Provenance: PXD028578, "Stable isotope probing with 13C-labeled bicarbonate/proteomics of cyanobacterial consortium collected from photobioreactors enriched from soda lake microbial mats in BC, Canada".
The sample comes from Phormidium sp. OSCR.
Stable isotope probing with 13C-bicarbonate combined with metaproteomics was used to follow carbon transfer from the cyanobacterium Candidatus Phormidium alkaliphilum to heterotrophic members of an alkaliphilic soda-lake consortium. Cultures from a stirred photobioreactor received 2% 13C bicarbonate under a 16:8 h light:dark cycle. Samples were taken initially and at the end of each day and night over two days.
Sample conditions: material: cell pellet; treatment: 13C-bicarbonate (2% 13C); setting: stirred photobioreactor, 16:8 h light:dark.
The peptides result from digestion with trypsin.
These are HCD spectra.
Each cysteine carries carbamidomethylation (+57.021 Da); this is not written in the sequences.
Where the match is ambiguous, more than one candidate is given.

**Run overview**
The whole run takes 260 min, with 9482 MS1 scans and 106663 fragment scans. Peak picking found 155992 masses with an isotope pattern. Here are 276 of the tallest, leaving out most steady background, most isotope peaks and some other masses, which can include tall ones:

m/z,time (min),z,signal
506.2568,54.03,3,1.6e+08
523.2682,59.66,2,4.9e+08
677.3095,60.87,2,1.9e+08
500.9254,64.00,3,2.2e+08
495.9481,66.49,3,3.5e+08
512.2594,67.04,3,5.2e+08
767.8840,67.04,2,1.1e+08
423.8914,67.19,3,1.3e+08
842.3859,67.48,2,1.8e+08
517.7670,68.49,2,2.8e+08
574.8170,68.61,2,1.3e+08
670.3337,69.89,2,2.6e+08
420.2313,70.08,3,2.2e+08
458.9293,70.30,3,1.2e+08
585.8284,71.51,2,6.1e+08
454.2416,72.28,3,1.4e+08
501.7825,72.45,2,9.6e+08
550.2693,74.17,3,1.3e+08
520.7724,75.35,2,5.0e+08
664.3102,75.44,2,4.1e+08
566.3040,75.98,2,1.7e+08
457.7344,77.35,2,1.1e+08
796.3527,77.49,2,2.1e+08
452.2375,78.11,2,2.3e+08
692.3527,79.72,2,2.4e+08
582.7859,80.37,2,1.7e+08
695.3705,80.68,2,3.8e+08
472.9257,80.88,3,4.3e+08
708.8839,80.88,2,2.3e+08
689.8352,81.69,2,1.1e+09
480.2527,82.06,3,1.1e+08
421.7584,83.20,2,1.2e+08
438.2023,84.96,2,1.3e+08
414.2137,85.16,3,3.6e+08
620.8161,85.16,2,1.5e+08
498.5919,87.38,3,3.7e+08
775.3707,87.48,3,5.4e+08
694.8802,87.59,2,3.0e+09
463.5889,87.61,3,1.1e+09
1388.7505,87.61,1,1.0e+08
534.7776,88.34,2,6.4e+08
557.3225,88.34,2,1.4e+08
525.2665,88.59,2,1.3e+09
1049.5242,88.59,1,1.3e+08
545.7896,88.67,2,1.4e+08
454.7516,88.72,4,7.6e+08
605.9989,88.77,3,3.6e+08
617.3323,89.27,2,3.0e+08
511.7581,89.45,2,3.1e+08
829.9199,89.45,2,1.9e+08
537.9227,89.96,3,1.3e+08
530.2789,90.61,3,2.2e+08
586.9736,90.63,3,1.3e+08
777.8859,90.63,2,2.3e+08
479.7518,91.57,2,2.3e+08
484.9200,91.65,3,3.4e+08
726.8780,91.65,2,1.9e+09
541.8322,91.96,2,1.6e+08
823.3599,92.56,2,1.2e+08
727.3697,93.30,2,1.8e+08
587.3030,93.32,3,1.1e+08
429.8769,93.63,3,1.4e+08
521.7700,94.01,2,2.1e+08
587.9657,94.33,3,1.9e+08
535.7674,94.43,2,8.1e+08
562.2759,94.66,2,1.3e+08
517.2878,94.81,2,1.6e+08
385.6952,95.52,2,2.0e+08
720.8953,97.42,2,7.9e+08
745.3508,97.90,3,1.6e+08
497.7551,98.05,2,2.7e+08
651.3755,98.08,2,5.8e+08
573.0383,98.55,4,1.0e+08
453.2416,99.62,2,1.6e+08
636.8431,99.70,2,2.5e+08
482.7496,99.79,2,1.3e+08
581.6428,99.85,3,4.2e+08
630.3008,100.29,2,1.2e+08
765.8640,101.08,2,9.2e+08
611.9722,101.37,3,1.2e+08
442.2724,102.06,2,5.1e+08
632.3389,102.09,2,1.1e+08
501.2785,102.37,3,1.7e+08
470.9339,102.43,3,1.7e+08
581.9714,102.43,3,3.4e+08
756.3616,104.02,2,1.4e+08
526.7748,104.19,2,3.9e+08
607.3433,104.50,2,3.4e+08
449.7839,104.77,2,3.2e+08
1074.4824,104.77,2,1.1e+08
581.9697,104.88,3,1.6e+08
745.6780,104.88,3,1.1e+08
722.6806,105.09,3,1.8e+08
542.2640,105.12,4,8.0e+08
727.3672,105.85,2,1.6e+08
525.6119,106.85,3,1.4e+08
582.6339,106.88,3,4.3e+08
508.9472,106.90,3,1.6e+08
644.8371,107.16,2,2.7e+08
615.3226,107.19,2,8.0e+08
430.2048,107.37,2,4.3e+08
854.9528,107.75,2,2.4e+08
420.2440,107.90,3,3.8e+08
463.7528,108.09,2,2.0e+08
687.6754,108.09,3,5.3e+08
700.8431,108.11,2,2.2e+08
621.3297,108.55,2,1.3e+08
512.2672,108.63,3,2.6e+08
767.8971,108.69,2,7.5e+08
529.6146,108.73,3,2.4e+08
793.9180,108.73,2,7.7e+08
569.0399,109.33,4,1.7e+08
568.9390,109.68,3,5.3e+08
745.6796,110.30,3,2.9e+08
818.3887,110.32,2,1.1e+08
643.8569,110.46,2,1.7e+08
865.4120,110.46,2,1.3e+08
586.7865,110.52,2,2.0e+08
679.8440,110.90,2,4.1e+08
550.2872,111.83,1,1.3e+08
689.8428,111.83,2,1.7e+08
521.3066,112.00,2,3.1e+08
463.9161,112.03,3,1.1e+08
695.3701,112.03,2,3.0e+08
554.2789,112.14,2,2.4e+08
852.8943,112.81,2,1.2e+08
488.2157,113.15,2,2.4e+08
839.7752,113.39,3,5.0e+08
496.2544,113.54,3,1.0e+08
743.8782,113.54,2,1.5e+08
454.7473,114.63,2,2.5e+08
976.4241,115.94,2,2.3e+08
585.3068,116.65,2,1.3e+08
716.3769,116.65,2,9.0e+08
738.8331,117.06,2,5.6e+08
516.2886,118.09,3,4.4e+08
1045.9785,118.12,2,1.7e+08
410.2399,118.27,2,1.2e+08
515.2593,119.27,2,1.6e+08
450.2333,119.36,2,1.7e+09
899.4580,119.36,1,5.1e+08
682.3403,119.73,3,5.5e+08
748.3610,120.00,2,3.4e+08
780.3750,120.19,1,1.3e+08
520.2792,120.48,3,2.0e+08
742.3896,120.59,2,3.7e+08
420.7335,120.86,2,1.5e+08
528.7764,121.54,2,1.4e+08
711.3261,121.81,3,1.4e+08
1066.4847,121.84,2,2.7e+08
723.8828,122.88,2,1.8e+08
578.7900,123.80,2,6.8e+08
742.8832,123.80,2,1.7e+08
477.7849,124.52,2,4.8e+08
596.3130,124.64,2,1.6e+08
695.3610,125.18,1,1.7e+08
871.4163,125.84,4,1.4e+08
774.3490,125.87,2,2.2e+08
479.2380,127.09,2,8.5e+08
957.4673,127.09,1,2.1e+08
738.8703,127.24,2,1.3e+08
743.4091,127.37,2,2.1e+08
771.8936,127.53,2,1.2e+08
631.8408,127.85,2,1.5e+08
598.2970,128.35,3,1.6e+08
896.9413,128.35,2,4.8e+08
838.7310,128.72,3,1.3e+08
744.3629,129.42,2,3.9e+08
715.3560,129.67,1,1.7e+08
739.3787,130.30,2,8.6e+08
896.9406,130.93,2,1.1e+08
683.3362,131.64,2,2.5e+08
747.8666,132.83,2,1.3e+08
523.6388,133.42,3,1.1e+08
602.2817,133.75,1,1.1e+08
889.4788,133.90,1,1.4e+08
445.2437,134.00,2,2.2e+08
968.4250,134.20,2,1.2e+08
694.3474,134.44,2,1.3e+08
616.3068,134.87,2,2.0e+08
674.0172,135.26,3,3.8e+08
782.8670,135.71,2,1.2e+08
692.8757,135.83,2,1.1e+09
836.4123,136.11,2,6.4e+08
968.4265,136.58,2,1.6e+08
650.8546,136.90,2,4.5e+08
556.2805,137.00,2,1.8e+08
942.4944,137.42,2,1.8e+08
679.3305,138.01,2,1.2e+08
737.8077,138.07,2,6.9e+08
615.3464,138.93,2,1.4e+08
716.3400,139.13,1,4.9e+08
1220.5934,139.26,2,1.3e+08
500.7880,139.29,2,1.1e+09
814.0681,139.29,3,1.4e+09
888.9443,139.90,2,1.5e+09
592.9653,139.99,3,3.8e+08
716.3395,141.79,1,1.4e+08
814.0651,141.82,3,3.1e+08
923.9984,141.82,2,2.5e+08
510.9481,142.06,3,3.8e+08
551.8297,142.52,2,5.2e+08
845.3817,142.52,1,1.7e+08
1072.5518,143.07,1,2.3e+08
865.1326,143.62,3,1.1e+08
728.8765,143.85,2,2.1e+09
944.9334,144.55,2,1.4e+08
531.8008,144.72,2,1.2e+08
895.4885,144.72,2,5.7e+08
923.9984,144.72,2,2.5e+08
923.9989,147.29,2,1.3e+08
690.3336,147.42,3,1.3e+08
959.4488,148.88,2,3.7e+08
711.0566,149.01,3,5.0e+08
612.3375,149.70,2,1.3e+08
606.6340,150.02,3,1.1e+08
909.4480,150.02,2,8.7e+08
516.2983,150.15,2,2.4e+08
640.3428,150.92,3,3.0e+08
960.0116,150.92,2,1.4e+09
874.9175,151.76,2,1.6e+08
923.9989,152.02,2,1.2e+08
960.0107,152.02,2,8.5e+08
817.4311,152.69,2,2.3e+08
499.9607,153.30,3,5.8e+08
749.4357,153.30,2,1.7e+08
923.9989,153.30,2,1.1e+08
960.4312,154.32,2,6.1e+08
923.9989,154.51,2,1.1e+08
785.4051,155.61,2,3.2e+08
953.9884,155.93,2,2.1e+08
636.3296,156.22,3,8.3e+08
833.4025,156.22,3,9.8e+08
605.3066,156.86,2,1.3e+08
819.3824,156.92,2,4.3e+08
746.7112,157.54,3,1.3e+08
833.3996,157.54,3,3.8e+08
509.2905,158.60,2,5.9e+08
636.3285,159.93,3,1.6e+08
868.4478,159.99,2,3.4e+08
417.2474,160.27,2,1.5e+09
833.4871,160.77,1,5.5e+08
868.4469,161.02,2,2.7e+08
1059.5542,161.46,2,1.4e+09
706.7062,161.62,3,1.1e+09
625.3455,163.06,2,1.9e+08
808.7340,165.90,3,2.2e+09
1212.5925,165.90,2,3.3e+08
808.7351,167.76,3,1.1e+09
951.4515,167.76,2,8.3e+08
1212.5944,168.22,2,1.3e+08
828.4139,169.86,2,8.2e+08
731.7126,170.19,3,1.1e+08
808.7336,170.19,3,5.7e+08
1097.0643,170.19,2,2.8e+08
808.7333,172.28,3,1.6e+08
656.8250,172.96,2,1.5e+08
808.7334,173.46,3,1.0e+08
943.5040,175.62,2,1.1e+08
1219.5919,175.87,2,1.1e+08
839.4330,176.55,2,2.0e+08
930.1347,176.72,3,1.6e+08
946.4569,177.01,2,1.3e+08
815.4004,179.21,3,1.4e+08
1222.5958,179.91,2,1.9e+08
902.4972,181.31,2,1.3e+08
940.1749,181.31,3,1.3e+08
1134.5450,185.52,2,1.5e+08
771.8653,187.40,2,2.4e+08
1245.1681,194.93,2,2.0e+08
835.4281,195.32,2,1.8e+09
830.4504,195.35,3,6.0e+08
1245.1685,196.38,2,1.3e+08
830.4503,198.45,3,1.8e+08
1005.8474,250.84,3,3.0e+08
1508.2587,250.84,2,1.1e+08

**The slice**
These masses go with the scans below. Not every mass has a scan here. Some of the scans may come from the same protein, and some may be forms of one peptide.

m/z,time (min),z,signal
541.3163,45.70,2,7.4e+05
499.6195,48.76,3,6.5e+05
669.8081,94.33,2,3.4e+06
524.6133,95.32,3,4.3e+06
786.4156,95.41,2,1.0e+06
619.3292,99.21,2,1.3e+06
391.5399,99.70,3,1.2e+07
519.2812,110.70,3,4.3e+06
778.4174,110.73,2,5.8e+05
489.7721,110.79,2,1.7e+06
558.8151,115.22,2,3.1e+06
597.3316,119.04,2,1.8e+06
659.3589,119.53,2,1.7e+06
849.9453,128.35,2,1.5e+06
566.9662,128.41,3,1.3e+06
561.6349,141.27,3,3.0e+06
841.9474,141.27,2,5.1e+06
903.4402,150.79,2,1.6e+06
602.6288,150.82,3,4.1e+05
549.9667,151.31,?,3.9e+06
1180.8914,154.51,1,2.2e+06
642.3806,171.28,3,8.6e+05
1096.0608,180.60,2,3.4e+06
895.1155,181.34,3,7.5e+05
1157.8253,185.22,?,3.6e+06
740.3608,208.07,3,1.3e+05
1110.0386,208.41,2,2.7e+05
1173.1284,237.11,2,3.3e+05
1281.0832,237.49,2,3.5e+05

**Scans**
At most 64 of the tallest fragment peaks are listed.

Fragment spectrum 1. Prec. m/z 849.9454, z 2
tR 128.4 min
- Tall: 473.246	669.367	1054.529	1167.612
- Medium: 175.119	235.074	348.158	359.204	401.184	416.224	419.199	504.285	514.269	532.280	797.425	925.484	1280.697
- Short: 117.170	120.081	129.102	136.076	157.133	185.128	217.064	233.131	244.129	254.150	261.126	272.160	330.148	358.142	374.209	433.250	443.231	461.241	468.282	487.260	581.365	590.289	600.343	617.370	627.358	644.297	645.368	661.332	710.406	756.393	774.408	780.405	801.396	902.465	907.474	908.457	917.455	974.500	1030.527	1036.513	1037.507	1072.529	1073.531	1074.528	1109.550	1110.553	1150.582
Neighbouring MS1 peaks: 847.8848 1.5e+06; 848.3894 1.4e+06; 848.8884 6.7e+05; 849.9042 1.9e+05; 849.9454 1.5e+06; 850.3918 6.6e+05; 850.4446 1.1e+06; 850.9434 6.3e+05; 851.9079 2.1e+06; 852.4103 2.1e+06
Fragment assignments: 175.12 y1; 359.20 y3; 416.22 y4; 473.25 y5; 669.37 y7; 797.43 y8; 925.48 y9; 1054.53 y10; 1167.61 y11; 1280.70 y12; 185.13 b2; 272.16 b3; 419.20 b4; 532.28 b5; 645.37 b6; 774.41 b7; 902.47 b8; 1030.53 b9; 780.41 y8-NH3; 907.47 y9-H2O; 908.46 y9-NH3; 1036.51 y10-H2O; 1037.51 y10-NH3; 1150.58 y11-NH3; 254.15 b3-H2O; 401.18 b4-H2O; 468.28 b5-CH4SO; 514.27 b5-H2O; 581.37 b6-CH4SO; 627.36 b6-H2O; 710.41 b7-CH4SO; 756.39 b7-H2O; 1110.55 b10-NH3; 157.13 a2; 504.29 a5; 617.37 a6; 217.06 int SM[+15.9949]-H2O; 233.13 int M[+15.9949]L-CO; 235.07 int SM[+15.9949]; 261.13 int M[+15.9949]L; 330.15 int LSM[+15.9949]-H2O; 348.16 int LSM[+15.9949]; 374.21 int M[+15.9949]LL; 461.24 int LSM[+15.9949]L
Sequence: ALSM[+15.9949]LLEQQPVGGPSR (almost certain, 99%)

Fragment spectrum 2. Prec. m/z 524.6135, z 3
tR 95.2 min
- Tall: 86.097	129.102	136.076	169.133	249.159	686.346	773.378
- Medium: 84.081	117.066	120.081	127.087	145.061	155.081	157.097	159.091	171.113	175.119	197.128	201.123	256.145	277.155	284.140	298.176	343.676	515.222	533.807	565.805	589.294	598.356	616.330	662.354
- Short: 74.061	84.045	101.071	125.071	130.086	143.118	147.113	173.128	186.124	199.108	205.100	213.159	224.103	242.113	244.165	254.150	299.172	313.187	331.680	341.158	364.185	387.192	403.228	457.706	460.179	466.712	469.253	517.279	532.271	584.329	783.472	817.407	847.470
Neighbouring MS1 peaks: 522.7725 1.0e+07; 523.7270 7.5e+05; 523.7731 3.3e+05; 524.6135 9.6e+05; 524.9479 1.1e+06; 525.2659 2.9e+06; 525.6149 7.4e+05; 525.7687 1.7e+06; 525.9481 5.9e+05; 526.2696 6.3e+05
Fragment assignments: 147.11 y1; 74.06 y1^2; 662.35 y6; 331.68 y6^2; 847.47 y8; 517.28 y9^2; 565.81 y10^2; 616.33 y11^2; 145.06 b2; 242.11 b3; 129.10 y1-H2O; 130.09 y1-NH3; 598.36 y6-CH4SO; 783.47 y8-CH4SO; 533.81 y10-CH4SO^2; 584.33 y11-CH4SO^2; 224.10 b3-H2O; 117.07 a2; 84.08 K-NH3 immonium; 86.10 L/I immonium; 159.09 W immonium
Sequence: SGPVTPWGKPTLGM[+15.9949]K (almost certain, 99%)
Probable second peptide in the scan: YLSPGELDR (2+, m/z 525.27): 175.12 y1; 277.16 b2; 364.19 b3; 403.23 y3; 532.27 y4; 589.29 y5; 686.35 y6; 773.38 y7

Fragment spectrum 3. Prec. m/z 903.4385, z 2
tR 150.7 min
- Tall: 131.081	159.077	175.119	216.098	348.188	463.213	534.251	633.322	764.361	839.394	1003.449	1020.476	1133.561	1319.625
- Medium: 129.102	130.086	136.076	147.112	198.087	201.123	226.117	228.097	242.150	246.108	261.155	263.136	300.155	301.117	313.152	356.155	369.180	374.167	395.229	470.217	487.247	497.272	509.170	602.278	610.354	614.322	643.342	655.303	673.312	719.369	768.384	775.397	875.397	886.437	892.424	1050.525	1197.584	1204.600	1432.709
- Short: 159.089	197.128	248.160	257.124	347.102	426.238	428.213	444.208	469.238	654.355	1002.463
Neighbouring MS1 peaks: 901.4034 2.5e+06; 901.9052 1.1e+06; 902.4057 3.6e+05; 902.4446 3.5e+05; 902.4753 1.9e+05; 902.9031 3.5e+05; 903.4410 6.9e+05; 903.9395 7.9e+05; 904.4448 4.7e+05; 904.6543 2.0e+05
Fragment assignments: 147.11 y1; 261.16 y2; 348.19 y3; 463.21 y4; 534.25 y5; 633.32 y6; 764.36 y7; 892.42 y8; 1020.48 y9; 1133.56 y10; 1204.60 y11; 1319.63 y12; 1432.71 y13; 159.08 b2; 246.11 b3; 374.17 b4; 487.25 b5; 602.28 b6; 673.31 b7; 129.10 y1-H2O; 130.09 y1-NH3; 875.40 y8-NH3; 1002.46 y9-H2O; 1003.45 y9-NH3; 228.10 b3-H2O; 356.16 b4-H2O; 469.24 b5-H2O; 655.30 b7-H2O; 768.38 b8-H2O; 131.08 a2; 198.09 int SQ-H2O; 216.10 int SQ; 242.15 int QL; 257.12 int QQ; 300.16 int LDA; 428.21 int QLDA; 444.21 int SQLD
Sequence: SASQLDALQQMVADSNK (almost certain, 99%)

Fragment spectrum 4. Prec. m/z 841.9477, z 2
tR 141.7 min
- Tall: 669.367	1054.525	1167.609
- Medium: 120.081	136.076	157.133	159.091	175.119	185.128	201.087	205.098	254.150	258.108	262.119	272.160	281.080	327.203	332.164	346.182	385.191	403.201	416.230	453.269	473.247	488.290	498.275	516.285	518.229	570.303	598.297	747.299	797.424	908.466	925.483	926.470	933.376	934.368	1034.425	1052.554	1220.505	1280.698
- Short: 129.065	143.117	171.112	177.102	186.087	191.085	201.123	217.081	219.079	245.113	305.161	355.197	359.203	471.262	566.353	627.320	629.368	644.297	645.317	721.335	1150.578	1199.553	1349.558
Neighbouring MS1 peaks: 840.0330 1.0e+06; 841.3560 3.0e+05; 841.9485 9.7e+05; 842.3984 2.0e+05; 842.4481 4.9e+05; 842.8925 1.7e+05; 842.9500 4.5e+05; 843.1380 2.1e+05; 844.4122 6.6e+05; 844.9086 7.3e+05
Compared with scan 1, the neutral mass is about 16.00 Da lighter. Shared peaks include that scan's y3, y5, y7, y8, y9, y10, y11 and y12. Moved by the same mass: that scan's b4 to 403.20, b5 to 516.29, b6 to 629.37.
Fragment assignments: 175.12 y1; 359.20 y3; 473.25 y5; 669.37 y7; 797.42 y8; 925.48 y9; 1054.53 y10; 1167.61 y11; 1280.70 y12; 185.13 b2; 272.16 b3; 403.20 b4; 516.29 b5; 629.37 b6; 1150.58 y11-NH3; 254.15 b3-H2O; 385.19 b4-H2O; 498.28 b5-H2O; 157.13 a2; 488.29 a5; 191.09 int SM-CO; 201.12 int LS; 219.08 int SM; 258.11 int EQ; 332.16 int LSM
Sequence: ALSMLLEQQPVGGPSR (almost certain, 99%)

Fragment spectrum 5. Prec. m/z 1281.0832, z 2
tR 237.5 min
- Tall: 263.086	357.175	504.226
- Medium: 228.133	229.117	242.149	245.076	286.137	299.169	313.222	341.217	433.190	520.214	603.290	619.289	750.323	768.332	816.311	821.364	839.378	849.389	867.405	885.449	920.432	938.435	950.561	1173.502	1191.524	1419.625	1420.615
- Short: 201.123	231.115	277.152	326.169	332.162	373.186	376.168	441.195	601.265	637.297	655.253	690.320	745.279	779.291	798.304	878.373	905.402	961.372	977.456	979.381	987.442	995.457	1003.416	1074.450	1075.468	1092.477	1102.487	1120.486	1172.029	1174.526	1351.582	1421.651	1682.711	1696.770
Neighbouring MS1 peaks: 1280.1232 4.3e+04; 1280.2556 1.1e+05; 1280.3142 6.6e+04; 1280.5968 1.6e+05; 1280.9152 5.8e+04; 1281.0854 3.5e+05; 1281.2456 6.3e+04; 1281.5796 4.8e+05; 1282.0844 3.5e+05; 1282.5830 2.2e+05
Fragment assignments: 263.09 y2; 376.17 y3; 433.19 y4; 504.23 y5; 603.29 y6; 1351.58 y12; 231.12 b2; 332.16 b3; 655.25 b5; 768.33 b6; 867.41 b7; 938.44 b8; 995.46 b9; 1682.71 b16; 245.08 y2-H2O; 750.32 b6-H2O; 849.39 b7-H2O; 920.43 b8-H2O; 977.46 b9-H2O; 1420.62 b14-H2O; 201.12 int VT; 228.13 int VAG; 229.12 int ID; 242.15 int AGI; 277.15 int YL; 286.14 int GID; 341.22 int LVAG; 357.18 int AGID; 373.19 int CLV
Sequence: MVTYCLVAGGTGPMDEYLVAGIDE (almost certain, 99%)

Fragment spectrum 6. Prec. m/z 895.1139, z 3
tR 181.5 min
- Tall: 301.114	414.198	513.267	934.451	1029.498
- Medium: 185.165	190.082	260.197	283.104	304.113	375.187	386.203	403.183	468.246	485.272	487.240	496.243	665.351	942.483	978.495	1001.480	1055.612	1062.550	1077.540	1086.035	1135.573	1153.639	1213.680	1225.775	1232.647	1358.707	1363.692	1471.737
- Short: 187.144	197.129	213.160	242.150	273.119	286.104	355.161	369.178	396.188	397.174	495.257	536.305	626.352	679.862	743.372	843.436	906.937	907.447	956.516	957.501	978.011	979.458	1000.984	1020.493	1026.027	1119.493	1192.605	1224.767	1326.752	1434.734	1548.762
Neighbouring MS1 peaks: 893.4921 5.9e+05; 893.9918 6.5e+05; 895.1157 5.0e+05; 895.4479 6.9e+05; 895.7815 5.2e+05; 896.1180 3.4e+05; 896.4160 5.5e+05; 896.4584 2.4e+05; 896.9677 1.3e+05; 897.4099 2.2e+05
Fragment assignments: 260.20 y2; 536.31 y4; 665.35 y5; 934.45 y8; 1062.55 y9; 1232.65 y11; 1363.69 y12; 1434.73 y13; 1548.76 y14; 906.94 y16^2; 1000.98 y18^2; 1029.50 y19^2; 1086.04 y20^2; 301.11 b3; 414.20 b4; 513.27 b5; 626.35 b6; 1135.57 b11; 1020.49 y19-H2O^2; 283.10 b3-H2O; 396.19 b4-H2O; 397.17 b4-NH3; 495.26 b5-H2O; 496.24 b5-NH3; 1001.48 b20-NH3^2; 273.12 a3; 386.20 a4; 485.27 a5; 185.17 int IV-CO; 213.16 int IV; 242.15 int QI
Sequence: N[+0.9840]GQIVIGSTYTNAMGLKPGDEFEIK (highly likely, 85%); else NGQ[+0.9840]IVIGSTYTNAMGLKPGDEFEIK (less likely, 10%)
These differ only in where the modification sits.

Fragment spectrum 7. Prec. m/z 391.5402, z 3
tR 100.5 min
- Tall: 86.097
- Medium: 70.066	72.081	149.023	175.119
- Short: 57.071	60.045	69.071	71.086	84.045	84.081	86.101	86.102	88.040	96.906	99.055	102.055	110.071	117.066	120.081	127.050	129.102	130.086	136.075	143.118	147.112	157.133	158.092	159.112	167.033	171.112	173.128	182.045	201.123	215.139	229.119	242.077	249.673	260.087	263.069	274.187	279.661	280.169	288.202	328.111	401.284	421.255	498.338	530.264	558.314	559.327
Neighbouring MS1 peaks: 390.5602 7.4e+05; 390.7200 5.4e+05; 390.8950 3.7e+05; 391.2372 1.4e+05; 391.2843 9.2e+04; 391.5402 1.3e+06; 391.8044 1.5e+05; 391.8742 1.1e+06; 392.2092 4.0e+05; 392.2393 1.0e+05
Fragment assignments: 175.12 y1; 274.19 y2; 421.26 y3; 558.31 y4; 279.66 y4^2; 530.26 y9^2; 171.11 b2; 158.09 y1-NH3; 143.12 a2; 201.12 int DL-CO; 229.12 int DL; 242.08 int GSD-H2O; 260.09 int GSD; 60.05 S immonium; 72.08 V immonium; 84.05 E-H2O immonium; 86.10 L/I immonium; 88.04 D immonium; 102.06 E immonium; 110.07 H immonium; 120.08 F immonium
Sequence: IGSDLEHFVR (almost certain, 99%)

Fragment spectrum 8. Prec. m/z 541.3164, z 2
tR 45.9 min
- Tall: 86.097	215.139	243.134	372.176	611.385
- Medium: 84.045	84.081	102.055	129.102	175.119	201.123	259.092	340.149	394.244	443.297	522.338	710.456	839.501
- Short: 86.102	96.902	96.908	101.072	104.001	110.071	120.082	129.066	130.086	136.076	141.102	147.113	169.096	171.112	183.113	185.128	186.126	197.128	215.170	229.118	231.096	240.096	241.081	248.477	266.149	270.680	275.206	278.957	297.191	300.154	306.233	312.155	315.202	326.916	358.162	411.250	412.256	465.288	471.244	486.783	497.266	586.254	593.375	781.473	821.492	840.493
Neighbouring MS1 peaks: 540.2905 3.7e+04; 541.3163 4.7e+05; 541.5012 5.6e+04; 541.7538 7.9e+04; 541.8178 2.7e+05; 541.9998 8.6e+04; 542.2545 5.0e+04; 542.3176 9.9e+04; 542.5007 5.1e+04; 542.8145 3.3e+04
Fragment assignments: 147.11 y1; 275.21 y2; 443.30 y4; 270.68 y5^2; 611.39 y6; 710.46 y7; 839.50 y8; 243.13 b2; 372.18 b3; 471.24 b4; 129.10 y1-H2O; 130.09 y1-NH3; 821.49 y8-H2O; 411.25 y8-H2O^2; 215.14 a2; 141.10 int AP-CO; 169.10 int AP; 171.11 int VA; 201.12 int EV-CO; 229.12 int EV; 231.10 int EE-CO; 241.08 int EE-H2O; 259.09 int EE; 266.15 int APP; 297.19 int PAK; 300.15 int EVA; 340.15 int EEV-H2O; 358.16 int EEV; 394.24 int PPAK; 84.05 E-H2O immonium; 84.08 K-NH3 immonium; 86.10 L/I immonium; 102.06 E immonium
Sequence: LEEVAPPAKK (almost certain, 99%)

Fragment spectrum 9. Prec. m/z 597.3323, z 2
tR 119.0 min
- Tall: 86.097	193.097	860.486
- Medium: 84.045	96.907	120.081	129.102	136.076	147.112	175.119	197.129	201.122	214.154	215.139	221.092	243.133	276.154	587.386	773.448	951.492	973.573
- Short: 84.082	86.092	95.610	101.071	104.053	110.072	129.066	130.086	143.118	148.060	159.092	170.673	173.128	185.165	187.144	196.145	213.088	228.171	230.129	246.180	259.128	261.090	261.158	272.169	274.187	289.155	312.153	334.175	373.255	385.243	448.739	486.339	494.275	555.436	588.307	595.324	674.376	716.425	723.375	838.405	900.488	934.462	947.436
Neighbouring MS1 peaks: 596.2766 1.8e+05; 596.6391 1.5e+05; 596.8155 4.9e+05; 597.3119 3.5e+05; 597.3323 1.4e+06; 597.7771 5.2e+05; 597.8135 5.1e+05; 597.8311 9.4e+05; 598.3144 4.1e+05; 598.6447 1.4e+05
Fragment assignments: 175.12 y1; 274.19 y2; 373.26 y3; 486.34 y4; 587.39 y5; 716.43 y6; 773.45 y7; 860.49 y8; 973.57 y9; 221.09 b2; 334.18 b3; 193.10 a2; 173.13 int LS-CO; 187.14 int TL-CO; 197.13 int TL-H2O; 201.12 int LS; 215.14 int TL; 84.05 E-H2O immonium; 86.10 L/I immonium; 136.08 Y immonium
Sequence: GYLSGETLVVR (almost certain, 99%)

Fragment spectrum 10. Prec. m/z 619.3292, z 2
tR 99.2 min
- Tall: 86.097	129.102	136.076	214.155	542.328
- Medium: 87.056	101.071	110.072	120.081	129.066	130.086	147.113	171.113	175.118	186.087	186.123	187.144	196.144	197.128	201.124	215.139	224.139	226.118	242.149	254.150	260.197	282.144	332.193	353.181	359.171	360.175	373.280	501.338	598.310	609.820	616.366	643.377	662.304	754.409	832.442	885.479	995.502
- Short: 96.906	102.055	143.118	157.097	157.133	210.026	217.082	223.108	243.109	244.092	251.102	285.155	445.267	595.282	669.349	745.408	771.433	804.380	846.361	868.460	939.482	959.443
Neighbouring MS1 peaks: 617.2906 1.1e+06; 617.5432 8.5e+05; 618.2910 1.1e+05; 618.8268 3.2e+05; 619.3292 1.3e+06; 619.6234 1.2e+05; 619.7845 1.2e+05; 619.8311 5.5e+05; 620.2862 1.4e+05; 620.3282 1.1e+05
Fragment assignments: 147.11 y1; 332.19 y3; 542.33 y5; 643.38 y6; 771.43 y7; 885.48 y8; 282.14 b3; 353.18 b4; 595.28 b6; 129.10 y1-H2O; 130.09 y1-NH3; 754.41 y7-NH3; 939.48 y9-NH3; 254.15 a3; 242.15 int AVA; 285.16 int VAN; 86.10 L/I immonium; 87.06 N immonium; 101.07 Q immonium
Sequence: [-17.0265]-QAVANQTPLGQK (almost certain, 99%)

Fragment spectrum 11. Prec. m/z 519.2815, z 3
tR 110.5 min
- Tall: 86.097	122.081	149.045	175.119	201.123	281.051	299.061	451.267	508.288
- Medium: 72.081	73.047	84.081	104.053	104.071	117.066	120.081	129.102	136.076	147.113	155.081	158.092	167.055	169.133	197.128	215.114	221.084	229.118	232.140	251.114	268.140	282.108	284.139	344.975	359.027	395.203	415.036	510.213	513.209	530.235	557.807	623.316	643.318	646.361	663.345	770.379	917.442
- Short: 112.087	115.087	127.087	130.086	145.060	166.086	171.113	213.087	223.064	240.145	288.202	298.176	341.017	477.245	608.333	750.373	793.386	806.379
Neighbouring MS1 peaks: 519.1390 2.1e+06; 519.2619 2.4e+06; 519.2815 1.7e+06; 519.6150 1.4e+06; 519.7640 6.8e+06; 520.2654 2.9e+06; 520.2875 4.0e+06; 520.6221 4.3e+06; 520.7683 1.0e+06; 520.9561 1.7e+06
Against scan 2, the neutral mass is about 16.00 Da lighter. Recurring here: scan 2's b2 and y1. Moved by the same mass, divided by the ion's charge: scan 2's y6 to 646.36, y10^2 to 557.81, y11^2 to 608.33.
Fragment assignments: 147.11 y1; 646.36 y6; 557.81 y10^2; 608.33 y11^2; 145.06 b2; 129.10 y1-H2O; 130.09 y1-NH3; 117.07 a2; 72.08 V immonium; 84.08 K-NH3 immonium; 86.10 L/I immonium; 104.05 M immonium
Sequence: SGPVTPWGKPTLGMK (highly likely, 90%)

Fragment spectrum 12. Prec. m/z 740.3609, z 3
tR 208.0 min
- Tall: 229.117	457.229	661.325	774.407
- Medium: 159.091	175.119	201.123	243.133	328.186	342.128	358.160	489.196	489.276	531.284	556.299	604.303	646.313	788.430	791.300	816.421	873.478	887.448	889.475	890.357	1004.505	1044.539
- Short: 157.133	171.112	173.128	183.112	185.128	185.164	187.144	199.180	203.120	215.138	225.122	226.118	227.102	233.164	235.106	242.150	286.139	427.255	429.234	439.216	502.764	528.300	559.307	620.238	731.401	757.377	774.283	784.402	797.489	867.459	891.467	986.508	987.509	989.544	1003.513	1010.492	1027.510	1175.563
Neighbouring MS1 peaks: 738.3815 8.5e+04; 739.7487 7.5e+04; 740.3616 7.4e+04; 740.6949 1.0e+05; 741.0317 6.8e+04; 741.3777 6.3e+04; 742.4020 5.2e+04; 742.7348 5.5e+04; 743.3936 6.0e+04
Fragment assignments: 175.12 y1; 489.28 y4; 604.30 y5; 661.33 y6; 774.41 y7; 873.48 y8; 1044.54 y10; 229.12 b2; 328.19 b3; 457.23 b4; 556.30 b5; 757.38 y7-NH3; 1027.51 y10-NH3; 439.22 b4-H2O; 201.12 a2; 429.23 a4; 528.30 a5; 171.11 int IG; 227.10 int PE; 286.14 int IGD; 342.13 int PED; 358.16 int EVE; 489.20 int PEDF; 620.24 int PEDFM
Sequence: VEVEVPEDFMGNVIGDLNSR (almost certain, 99%)

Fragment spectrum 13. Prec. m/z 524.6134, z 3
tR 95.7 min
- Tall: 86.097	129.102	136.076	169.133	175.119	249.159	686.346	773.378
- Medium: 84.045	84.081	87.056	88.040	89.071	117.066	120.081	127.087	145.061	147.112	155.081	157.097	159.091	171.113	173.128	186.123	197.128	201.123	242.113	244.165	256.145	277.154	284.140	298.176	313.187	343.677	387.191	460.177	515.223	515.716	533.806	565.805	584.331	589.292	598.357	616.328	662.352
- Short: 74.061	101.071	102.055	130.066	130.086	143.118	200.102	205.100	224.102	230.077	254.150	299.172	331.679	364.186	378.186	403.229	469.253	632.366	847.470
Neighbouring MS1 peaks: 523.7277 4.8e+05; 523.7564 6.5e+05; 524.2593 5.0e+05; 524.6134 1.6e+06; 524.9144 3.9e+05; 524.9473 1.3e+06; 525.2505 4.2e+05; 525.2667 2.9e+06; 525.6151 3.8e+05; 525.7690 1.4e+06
The same precursor as scan 2. Recurring here: that scan's b3, y1, y1^2, y6, y6^2, y8, y10^2 and y11^2.
Fragment assignments: 147.11 y1; 74.06 y1^2; 662.35 y6; 331.68 y6^2; 847.47 y8; 565.81 y10^2; 616.33 y11^2; 145.06 b2; 242.11 b3; 129.10 y1-H2O; 130.09 y1-NH3; 598.36 y6-CH4SO; 533.81 y10-CH4SO^2; 584.33 y11-CH4SO^2; 224.10 b3-H2O; 117.07 a2; 254.15 int GPV; 298.18 int PVT; 469.25 int PWGK; 84.08 K-NH3 immonium; 86.10 L/I immonium; 159.09 W immonium
Sequence: SGPVTPWGKPTLGM[+15.9949]K (almost certain, 99%)
Probable second peptide in the scan: YLSPGELDR (2+, m/z 525.27): 175.12 y1; 277.15 b2; 364.19 b3; 403.23 y3; 589.29 y5; 686.35 y6; 773.38 y7

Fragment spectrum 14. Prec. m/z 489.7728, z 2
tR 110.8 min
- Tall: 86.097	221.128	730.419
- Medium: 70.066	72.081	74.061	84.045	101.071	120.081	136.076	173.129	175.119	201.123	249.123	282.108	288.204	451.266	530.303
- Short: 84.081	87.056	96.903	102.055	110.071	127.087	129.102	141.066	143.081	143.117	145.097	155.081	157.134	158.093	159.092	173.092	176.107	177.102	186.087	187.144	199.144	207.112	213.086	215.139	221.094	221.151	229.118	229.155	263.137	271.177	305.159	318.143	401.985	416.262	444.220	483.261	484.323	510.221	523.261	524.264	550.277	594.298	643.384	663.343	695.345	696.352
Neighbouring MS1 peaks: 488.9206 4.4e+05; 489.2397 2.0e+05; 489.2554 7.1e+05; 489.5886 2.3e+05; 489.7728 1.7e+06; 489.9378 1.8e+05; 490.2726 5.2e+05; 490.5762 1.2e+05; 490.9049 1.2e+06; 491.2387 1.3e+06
Fragment assignments: 175.12 y1; 288.20 y2; 416.26 y3; 530.30 y4; 643.38 y5; 730.42 y6; 249.12 b2; 158.09 y1-NH3; 271.18 y2-NH3; 318.14 b3-H2O; 74.06 a1; 221.13 a2; 173.13 int SL-CO; 201.12 int SL; 84.05 Q-NH3 immonium; 86.10 L/I immonium; 87.06 N immonium; 101.07 Q immonium; 120.08 F immonium
Sequence: TFSLNQLR (almost certain, 99%)

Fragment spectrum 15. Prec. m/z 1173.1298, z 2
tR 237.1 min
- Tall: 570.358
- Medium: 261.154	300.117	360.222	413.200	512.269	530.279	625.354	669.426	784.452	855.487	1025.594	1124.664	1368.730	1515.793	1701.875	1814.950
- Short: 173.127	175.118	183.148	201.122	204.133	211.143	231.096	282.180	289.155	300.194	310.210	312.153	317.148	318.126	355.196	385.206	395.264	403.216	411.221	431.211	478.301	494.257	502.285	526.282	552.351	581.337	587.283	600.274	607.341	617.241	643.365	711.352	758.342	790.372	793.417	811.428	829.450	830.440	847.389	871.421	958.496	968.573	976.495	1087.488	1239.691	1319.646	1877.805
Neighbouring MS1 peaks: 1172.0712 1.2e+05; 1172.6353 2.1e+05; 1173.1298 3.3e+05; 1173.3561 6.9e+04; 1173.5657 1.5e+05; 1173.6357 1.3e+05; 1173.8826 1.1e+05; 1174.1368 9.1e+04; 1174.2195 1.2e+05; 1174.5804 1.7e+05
Fragment assignments: 204.13 y2; 261.15 y3; 360.22 y4; 570.36 y6; 669.43 y7; 784.45 y8; 855.49 y9; 968.57 y10; 1025.59 y11; 1124.66 y12; 1239.69 y13; 1368.73 y14; 1515.79 y15; 1701.88 y16; 1814.95 y17; 231.10 b2; 318.13 b3; 431.21 b4; 530.28 b5; 643.37 b6; 1319.65 b11; 300.12 b3-H2O; 413.20 b4-H2O; 512.27 b5-H2O; 625.35 b6-H2O; 811.43 b7-H2O; 958.50 b8-H2O; 403.22 a4; 502.29 a5; 173.13 int SL-CO; 183.15 int PL-CO; 201.12 int SL; 211.14 int PL; 310.21 int VPL; 312.15 int DVP; 385.21 int DVGI
Sequence: TESLVLWFEDVGIADVPLVGGK via the M+1 peak (almost certain, 99%)

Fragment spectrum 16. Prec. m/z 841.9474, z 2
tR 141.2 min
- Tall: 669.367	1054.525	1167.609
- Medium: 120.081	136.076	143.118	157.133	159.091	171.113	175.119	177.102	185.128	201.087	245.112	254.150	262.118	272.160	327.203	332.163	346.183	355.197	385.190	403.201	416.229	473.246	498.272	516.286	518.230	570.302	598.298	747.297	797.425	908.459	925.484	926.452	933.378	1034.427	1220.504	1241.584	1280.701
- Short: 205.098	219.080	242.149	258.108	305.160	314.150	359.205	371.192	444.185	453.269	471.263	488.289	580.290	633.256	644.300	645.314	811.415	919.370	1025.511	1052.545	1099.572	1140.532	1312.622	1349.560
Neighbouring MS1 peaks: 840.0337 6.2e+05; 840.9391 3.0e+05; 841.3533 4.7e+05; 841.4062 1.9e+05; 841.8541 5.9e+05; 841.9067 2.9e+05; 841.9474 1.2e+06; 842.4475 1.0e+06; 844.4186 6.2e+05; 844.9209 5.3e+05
Same precursor as scan 4. Recurring here: scan 4's y3, y5, y7, y8, y9, y10, y11 and y12.
Fragment assignments: 175.12 y1; 359.21 y3; 416.23 y4; 473.25 y5; 669.37 y7; 797.43 y8; 925.48 y9; 1054.53 y10; 1167.61 y11; 1280.70 y12; 185.13 b2; 272.16 b3; 403.20 b4; 516.29 b5; 908.46 y9-NH3; 254.15 b3-H2O; 385.19 b4-H2O; 498.27 b5-H2O; 157.13 a2; 488.29 a5; 219.08 int SM; 258.11 int EQ; 332.16 int LSM; 371.19 int LEQ
Sequence: ALSMLLEQQPVGGPSR (almost certain, 99%)

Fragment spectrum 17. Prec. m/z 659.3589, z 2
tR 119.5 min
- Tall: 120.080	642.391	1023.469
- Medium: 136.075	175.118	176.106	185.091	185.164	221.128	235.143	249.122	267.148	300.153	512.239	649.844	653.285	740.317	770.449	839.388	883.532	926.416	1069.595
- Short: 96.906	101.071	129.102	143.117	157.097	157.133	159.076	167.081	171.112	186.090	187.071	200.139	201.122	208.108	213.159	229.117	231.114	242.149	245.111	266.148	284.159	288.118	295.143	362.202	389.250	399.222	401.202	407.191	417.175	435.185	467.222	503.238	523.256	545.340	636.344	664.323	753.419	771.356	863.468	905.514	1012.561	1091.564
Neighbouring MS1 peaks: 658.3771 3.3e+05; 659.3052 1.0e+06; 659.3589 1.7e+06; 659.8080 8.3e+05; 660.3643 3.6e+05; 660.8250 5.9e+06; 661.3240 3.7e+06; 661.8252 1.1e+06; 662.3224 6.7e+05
Fragment assignments: 175.12 y1; 389.25 y3; 545.34 y5; 642.39 y6; 770.45 y7; 883.53 y8; 1069.60 y10; 249.12 b2; 435.19 b4; 753.42 y7-NH3; 231.11 b2-H2O; 417.18 b4-H2O; 221.13 a2; 407.19 a4; 288.12 int TGE; 300.15 int GEL; 401.20 int TGEL; 101.07 Q immonium; 120.08 F immonium
Sequence: FTGELQPGVTLR (almost certain, 99%)

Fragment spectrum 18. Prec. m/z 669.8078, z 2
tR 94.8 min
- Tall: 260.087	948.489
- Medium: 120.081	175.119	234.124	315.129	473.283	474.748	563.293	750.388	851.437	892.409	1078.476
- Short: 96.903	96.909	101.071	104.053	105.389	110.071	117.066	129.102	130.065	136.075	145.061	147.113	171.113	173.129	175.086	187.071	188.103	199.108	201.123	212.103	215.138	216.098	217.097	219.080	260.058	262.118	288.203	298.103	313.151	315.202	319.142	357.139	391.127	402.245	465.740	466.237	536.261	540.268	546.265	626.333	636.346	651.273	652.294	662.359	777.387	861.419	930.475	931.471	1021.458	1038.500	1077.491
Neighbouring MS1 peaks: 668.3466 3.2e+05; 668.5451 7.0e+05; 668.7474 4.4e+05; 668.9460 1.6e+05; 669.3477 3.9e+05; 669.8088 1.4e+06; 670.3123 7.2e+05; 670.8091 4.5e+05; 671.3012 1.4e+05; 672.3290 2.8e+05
Fragment assignments: 175.12 y1; 288.20 y2; 402.25 y3; 473.28 y4; 636.35 y5; 750.39 y6; 851.44 y7; 948.49 y8; 474.75 y8^2; 540.27 y9^2; 145.06 b2; 260.09 b3; 391.13 b4; 930.48 y8-H2O; 931.47 y8-NH3; 465.74 y8-H2O^2; 466.24 y8-NH3^2; 117.07 a2; 171.11 int PT-CO; 188.10 int TN-CO; 199.11 int PT; 216.10 int TN; 313.15 int PTN; 104.05 M immonium; 136.08 Y immonium
Sequence: SGDMPTNYANLR (almost certain, 99%)

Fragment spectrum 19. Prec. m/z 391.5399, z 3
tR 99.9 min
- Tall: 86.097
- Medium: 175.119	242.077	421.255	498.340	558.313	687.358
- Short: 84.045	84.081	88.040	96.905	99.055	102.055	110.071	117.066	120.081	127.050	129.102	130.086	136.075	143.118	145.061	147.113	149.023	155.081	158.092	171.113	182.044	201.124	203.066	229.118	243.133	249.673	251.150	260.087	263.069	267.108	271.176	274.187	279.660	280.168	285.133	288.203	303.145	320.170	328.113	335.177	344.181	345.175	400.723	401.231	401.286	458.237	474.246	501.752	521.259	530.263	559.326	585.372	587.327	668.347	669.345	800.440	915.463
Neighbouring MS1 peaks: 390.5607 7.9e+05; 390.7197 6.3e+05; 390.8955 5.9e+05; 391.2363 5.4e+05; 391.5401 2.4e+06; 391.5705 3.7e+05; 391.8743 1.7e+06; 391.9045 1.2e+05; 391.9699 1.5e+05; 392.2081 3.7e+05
The same precursor as scan 7. Shared peaks include that scan's b2, y1, y2, y3, y4, y4^2 and y9^2.
Fragment assignments: 175.12 y1; 274.19 y2; 421.26 y3; 558.31 y4; 279.66 y4^2; 687.36 y5; 344.18 y5^2; 800.44 y6; 400.72 y6^2; 915.46 y7; 458.24 y7^2; 501.75 y8^2; 530.26 y9^2; 171.11 b2; 158.09 y1-NH3; 669.35 y5-H2O; 335.18 y5-H2O^2; 521.26 y9-H2O^2; 143.12 a2; 117.07 int GS-CO; 127.05 int GS-H2O; 145.06 int GS; 201.12 int DL-CO; 203.07 int SD; 229.12 int DL; 242.08 int GSD-H2O; 243.13 int LE; 260.09 int GSD; 267.11 int EH; 285.13 int HF; 84.05 E-H2O immonium; 86.10 L/I immonium; 88.04 D immonium; 102.06 E immonium; 110.07 H immonium; 120.08 F immonium
Sequence: IGSDLEHFVR (almost certain, 99%)

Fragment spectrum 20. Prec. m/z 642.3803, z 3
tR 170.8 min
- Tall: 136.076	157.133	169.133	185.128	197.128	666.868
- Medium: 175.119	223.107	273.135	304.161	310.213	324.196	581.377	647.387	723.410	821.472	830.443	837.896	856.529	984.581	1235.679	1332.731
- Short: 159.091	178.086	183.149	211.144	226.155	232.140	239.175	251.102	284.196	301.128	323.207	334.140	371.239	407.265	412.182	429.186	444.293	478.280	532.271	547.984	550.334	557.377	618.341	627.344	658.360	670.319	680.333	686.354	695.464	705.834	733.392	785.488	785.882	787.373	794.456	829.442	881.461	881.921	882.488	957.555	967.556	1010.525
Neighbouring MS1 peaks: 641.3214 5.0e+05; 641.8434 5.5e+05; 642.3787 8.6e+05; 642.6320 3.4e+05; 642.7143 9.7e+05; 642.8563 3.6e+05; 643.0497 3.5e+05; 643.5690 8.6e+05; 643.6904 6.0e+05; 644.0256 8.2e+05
Fragment assignments: 175.12 y1; 550.33 y4; 647.39 y5; 324.20 y5^2; 794.46 y6; 1010.53 y8; 1235.68 y10; 618.34 y10^2; 1332.73 y11; 666.87 y11^2; 723.41 y12^2; 821.47 y14^2; 547.98 y14^3; 185.13 b2; 284.20 b3; 658.36 y11-NH3^2; 157.13 a2; 169.13 int VP-CO; 183.15 int LP-CO; 197.13 int VP; 211.14 int LP; 226.16 int PK; 310.21 int LVP; 323.21 int PPK; 407.27 int PVLP; 686.35 int PPKESF; 136.08 Y immonium
Sequence: ALVPVLPPKESFPYVIR (almost certain, 99%)

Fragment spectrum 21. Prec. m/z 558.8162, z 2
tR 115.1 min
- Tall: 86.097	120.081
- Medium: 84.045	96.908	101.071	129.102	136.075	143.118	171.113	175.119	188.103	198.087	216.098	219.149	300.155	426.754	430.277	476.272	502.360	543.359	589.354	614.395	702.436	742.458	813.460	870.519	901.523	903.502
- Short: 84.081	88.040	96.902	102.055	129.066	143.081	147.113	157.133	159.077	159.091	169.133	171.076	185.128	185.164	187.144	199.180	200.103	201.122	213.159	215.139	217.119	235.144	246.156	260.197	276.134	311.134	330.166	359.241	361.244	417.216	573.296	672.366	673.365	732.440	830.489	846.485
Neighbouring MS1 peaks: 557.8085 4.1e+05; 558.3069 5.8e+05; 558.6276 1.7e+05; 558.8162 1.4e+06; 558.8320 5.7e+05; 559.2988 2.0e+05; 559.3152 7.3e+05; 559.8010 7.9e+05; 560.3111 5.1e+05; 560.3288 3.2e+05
Fragment assignments: 147.11 y1; 260.20 y2; 361.24 y3; 476.27 y4; 589.35 y5; 702.44 y6; 830.49 y7; 216.10 b2; 129.10 y1-H2O; 198.09 b2-H2O; 188.10 a2; 330.17 int LDT; 84.05 Q-NH3 immonium; 84.08 K-NH3 immonium; 86.10 L/I immonium; 88.04 D immonium; 101.07 Q immonium
Sequence: NTAQILDTLK (almost certain, 99%)

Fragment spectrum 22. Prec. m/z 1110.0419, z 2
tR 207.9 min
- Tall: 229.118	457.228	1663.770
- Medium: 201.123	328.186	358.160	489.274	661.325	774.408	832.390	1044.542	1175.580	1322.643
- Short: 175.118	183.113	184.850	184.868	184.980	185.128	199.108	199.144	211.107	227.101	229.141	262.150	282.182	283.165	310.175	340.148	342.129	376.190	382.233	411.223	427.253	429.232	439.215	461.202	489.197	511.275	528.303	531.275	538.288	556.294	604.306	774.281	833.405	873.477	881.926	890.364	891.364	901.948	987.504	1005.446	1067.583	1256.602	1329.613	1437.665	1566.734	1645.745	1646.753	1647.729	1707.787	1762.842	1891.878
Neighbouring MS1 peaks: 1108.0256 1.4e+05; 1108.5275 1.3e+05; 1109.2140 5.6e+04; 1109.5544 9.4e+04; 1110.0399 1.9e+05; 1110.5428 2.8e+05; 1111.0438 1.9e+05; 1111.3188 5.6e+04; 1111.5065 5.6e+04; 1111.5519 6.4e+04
The same neutral mass as scan 12, at another charge and at about the same time. The peaks in common include that scan's b5, y1, y4, y5, y6, y7, y8 and y10.
Fragment assignments: 175.12 y1; 262.15 y2; 376.19 y3; 489.27 y4; 604.31 y5; 661.33 y6; 774.41 y7; 873.48 y8; 1044.54 y10; 1175.58 y11; 1322.64 y12; 1437.67 y13; 1663.77 y15; 832.39 y15^2; 1762.84 y16; 881.93 y16^2; 1891.88 y17; 229.12 b2; 328.19 b3; 457.23 b4; 556.29 b5; 1645.75 y15-H2O; 1646.75 y15-NH3; 211.11 b2-H2O; 310.18 b3-H2O; 439.22 b4-H2O; 538.29 b5-H2O; 201.12 a2; 429.23 a4; 528.30 a5; 199.11 int PE-CO; 227.10 int PE; 340.15 int EVE-H2O; 342.13 int PED; 358.16 int EVE; 489.20 int PEDF
Sequence: VEVEVPEDFMGNVIGDLNSR (almost certain, 99%)

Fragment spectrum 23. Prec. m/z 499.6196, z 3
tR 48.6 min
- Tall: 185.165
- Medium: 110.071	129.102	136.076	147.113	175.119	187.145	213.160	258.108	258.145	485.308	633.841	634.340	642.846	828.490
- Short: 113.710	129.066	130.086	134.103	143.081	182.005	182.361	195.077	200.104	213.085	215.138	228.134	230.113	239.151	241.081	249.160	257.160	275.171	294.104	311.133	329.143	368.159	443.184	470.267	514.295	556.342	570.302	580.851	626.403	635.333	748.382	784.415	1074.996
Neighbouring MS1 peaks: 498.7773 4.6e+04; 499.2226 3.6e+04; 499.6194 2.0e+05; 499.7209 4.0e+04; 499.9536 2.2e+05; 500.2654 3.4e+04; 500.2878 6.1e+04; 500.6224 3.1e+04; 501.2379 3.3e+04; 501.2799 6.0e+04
Fragment assignments: 147.11 y1; 275.17 y2; 485.31 y4; 556.34 y5; 828.49 y8; 514.30 y10^2; 642.85 y12^2; 213.16 b2; 470.27 b4; 129.10 y1-H2O; 130.09 y1-NH3; 257.16 y2-H2O; 258.15 y2-NH3; 570.30 y11-NH3^2; 633.84 y12-H2O^2; 634.34 y12-NH3^2; 185.17 a2; 200.10 int AQ; 228.13 int VQ; 230.11 int QE-CO; 258.11 int QE; 311.13 int QEA-H2O; 329.14 int QEA
Sequence: LVQEAQGSKAPIQK (highly likely, 95%)

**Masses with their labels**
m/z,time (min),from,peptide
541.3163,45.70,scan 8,LEEVAPPAKK
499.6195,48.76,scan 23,LVQEAQGSKAPIQK
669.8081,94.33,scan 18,SGDMPTNYANLR
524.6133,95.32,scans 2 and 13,SGPVTPWGKPTLGM[+15.9949]K
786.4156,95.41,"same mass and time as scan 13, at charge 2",SGPVTPWGKPTLGM[+15.9949]K
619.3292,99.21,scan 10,[-17.0265]-QAVANQTPLGQK
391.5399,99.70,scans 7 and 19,IGSDLEHFVR
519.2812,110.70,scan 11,SGPVTPWGKPTLGMK
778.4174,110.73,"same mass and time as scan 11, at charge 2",SGPVTPWGKPTLGMK
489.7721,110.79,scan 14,TFSLNQLR
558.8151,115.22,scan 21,NTAQILDTLK
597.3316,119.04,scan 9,GYLSGETLVVR
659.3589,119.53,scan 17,FTGELQPGVTLR
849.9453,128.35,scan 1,ALSM[+15.9949]LLEQQPVGGPSR
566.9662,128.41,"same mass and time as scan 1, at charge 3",ALSM[+15.9949]LLEQQPVGGPSR
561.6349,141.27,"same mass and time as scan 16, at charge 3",ALSMLLEQQPVGGPSR
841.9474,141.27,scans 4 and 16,ALSMLLEQQPVGGPSR
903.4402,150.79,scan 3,SASQLDALQQMVADSNK
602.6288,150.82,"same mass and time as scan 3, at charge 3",SASQLDALQQMVADSNK
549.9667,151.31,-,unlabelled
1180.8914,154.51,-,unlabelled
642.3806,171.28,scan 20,ALVPVLPPKESFPYVIR
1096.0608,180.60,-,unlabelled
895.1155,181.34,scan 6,N[+0.9840]GQIVIGSTYTNAMGLKPGDEFEIK (site uncertain)
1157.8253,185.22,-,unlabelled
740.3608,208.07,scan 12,VEVEVPEDFMGNVIGDLNSR
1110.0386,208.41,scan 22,VEVEVPEDFMGNVIGDLNSR
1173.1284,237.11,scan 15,TESLVLWFEDVGIADVPLVGGK via the M+1 peak
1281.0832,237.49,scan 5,MVTYCLVAGGTGPMDEYLVAGIDE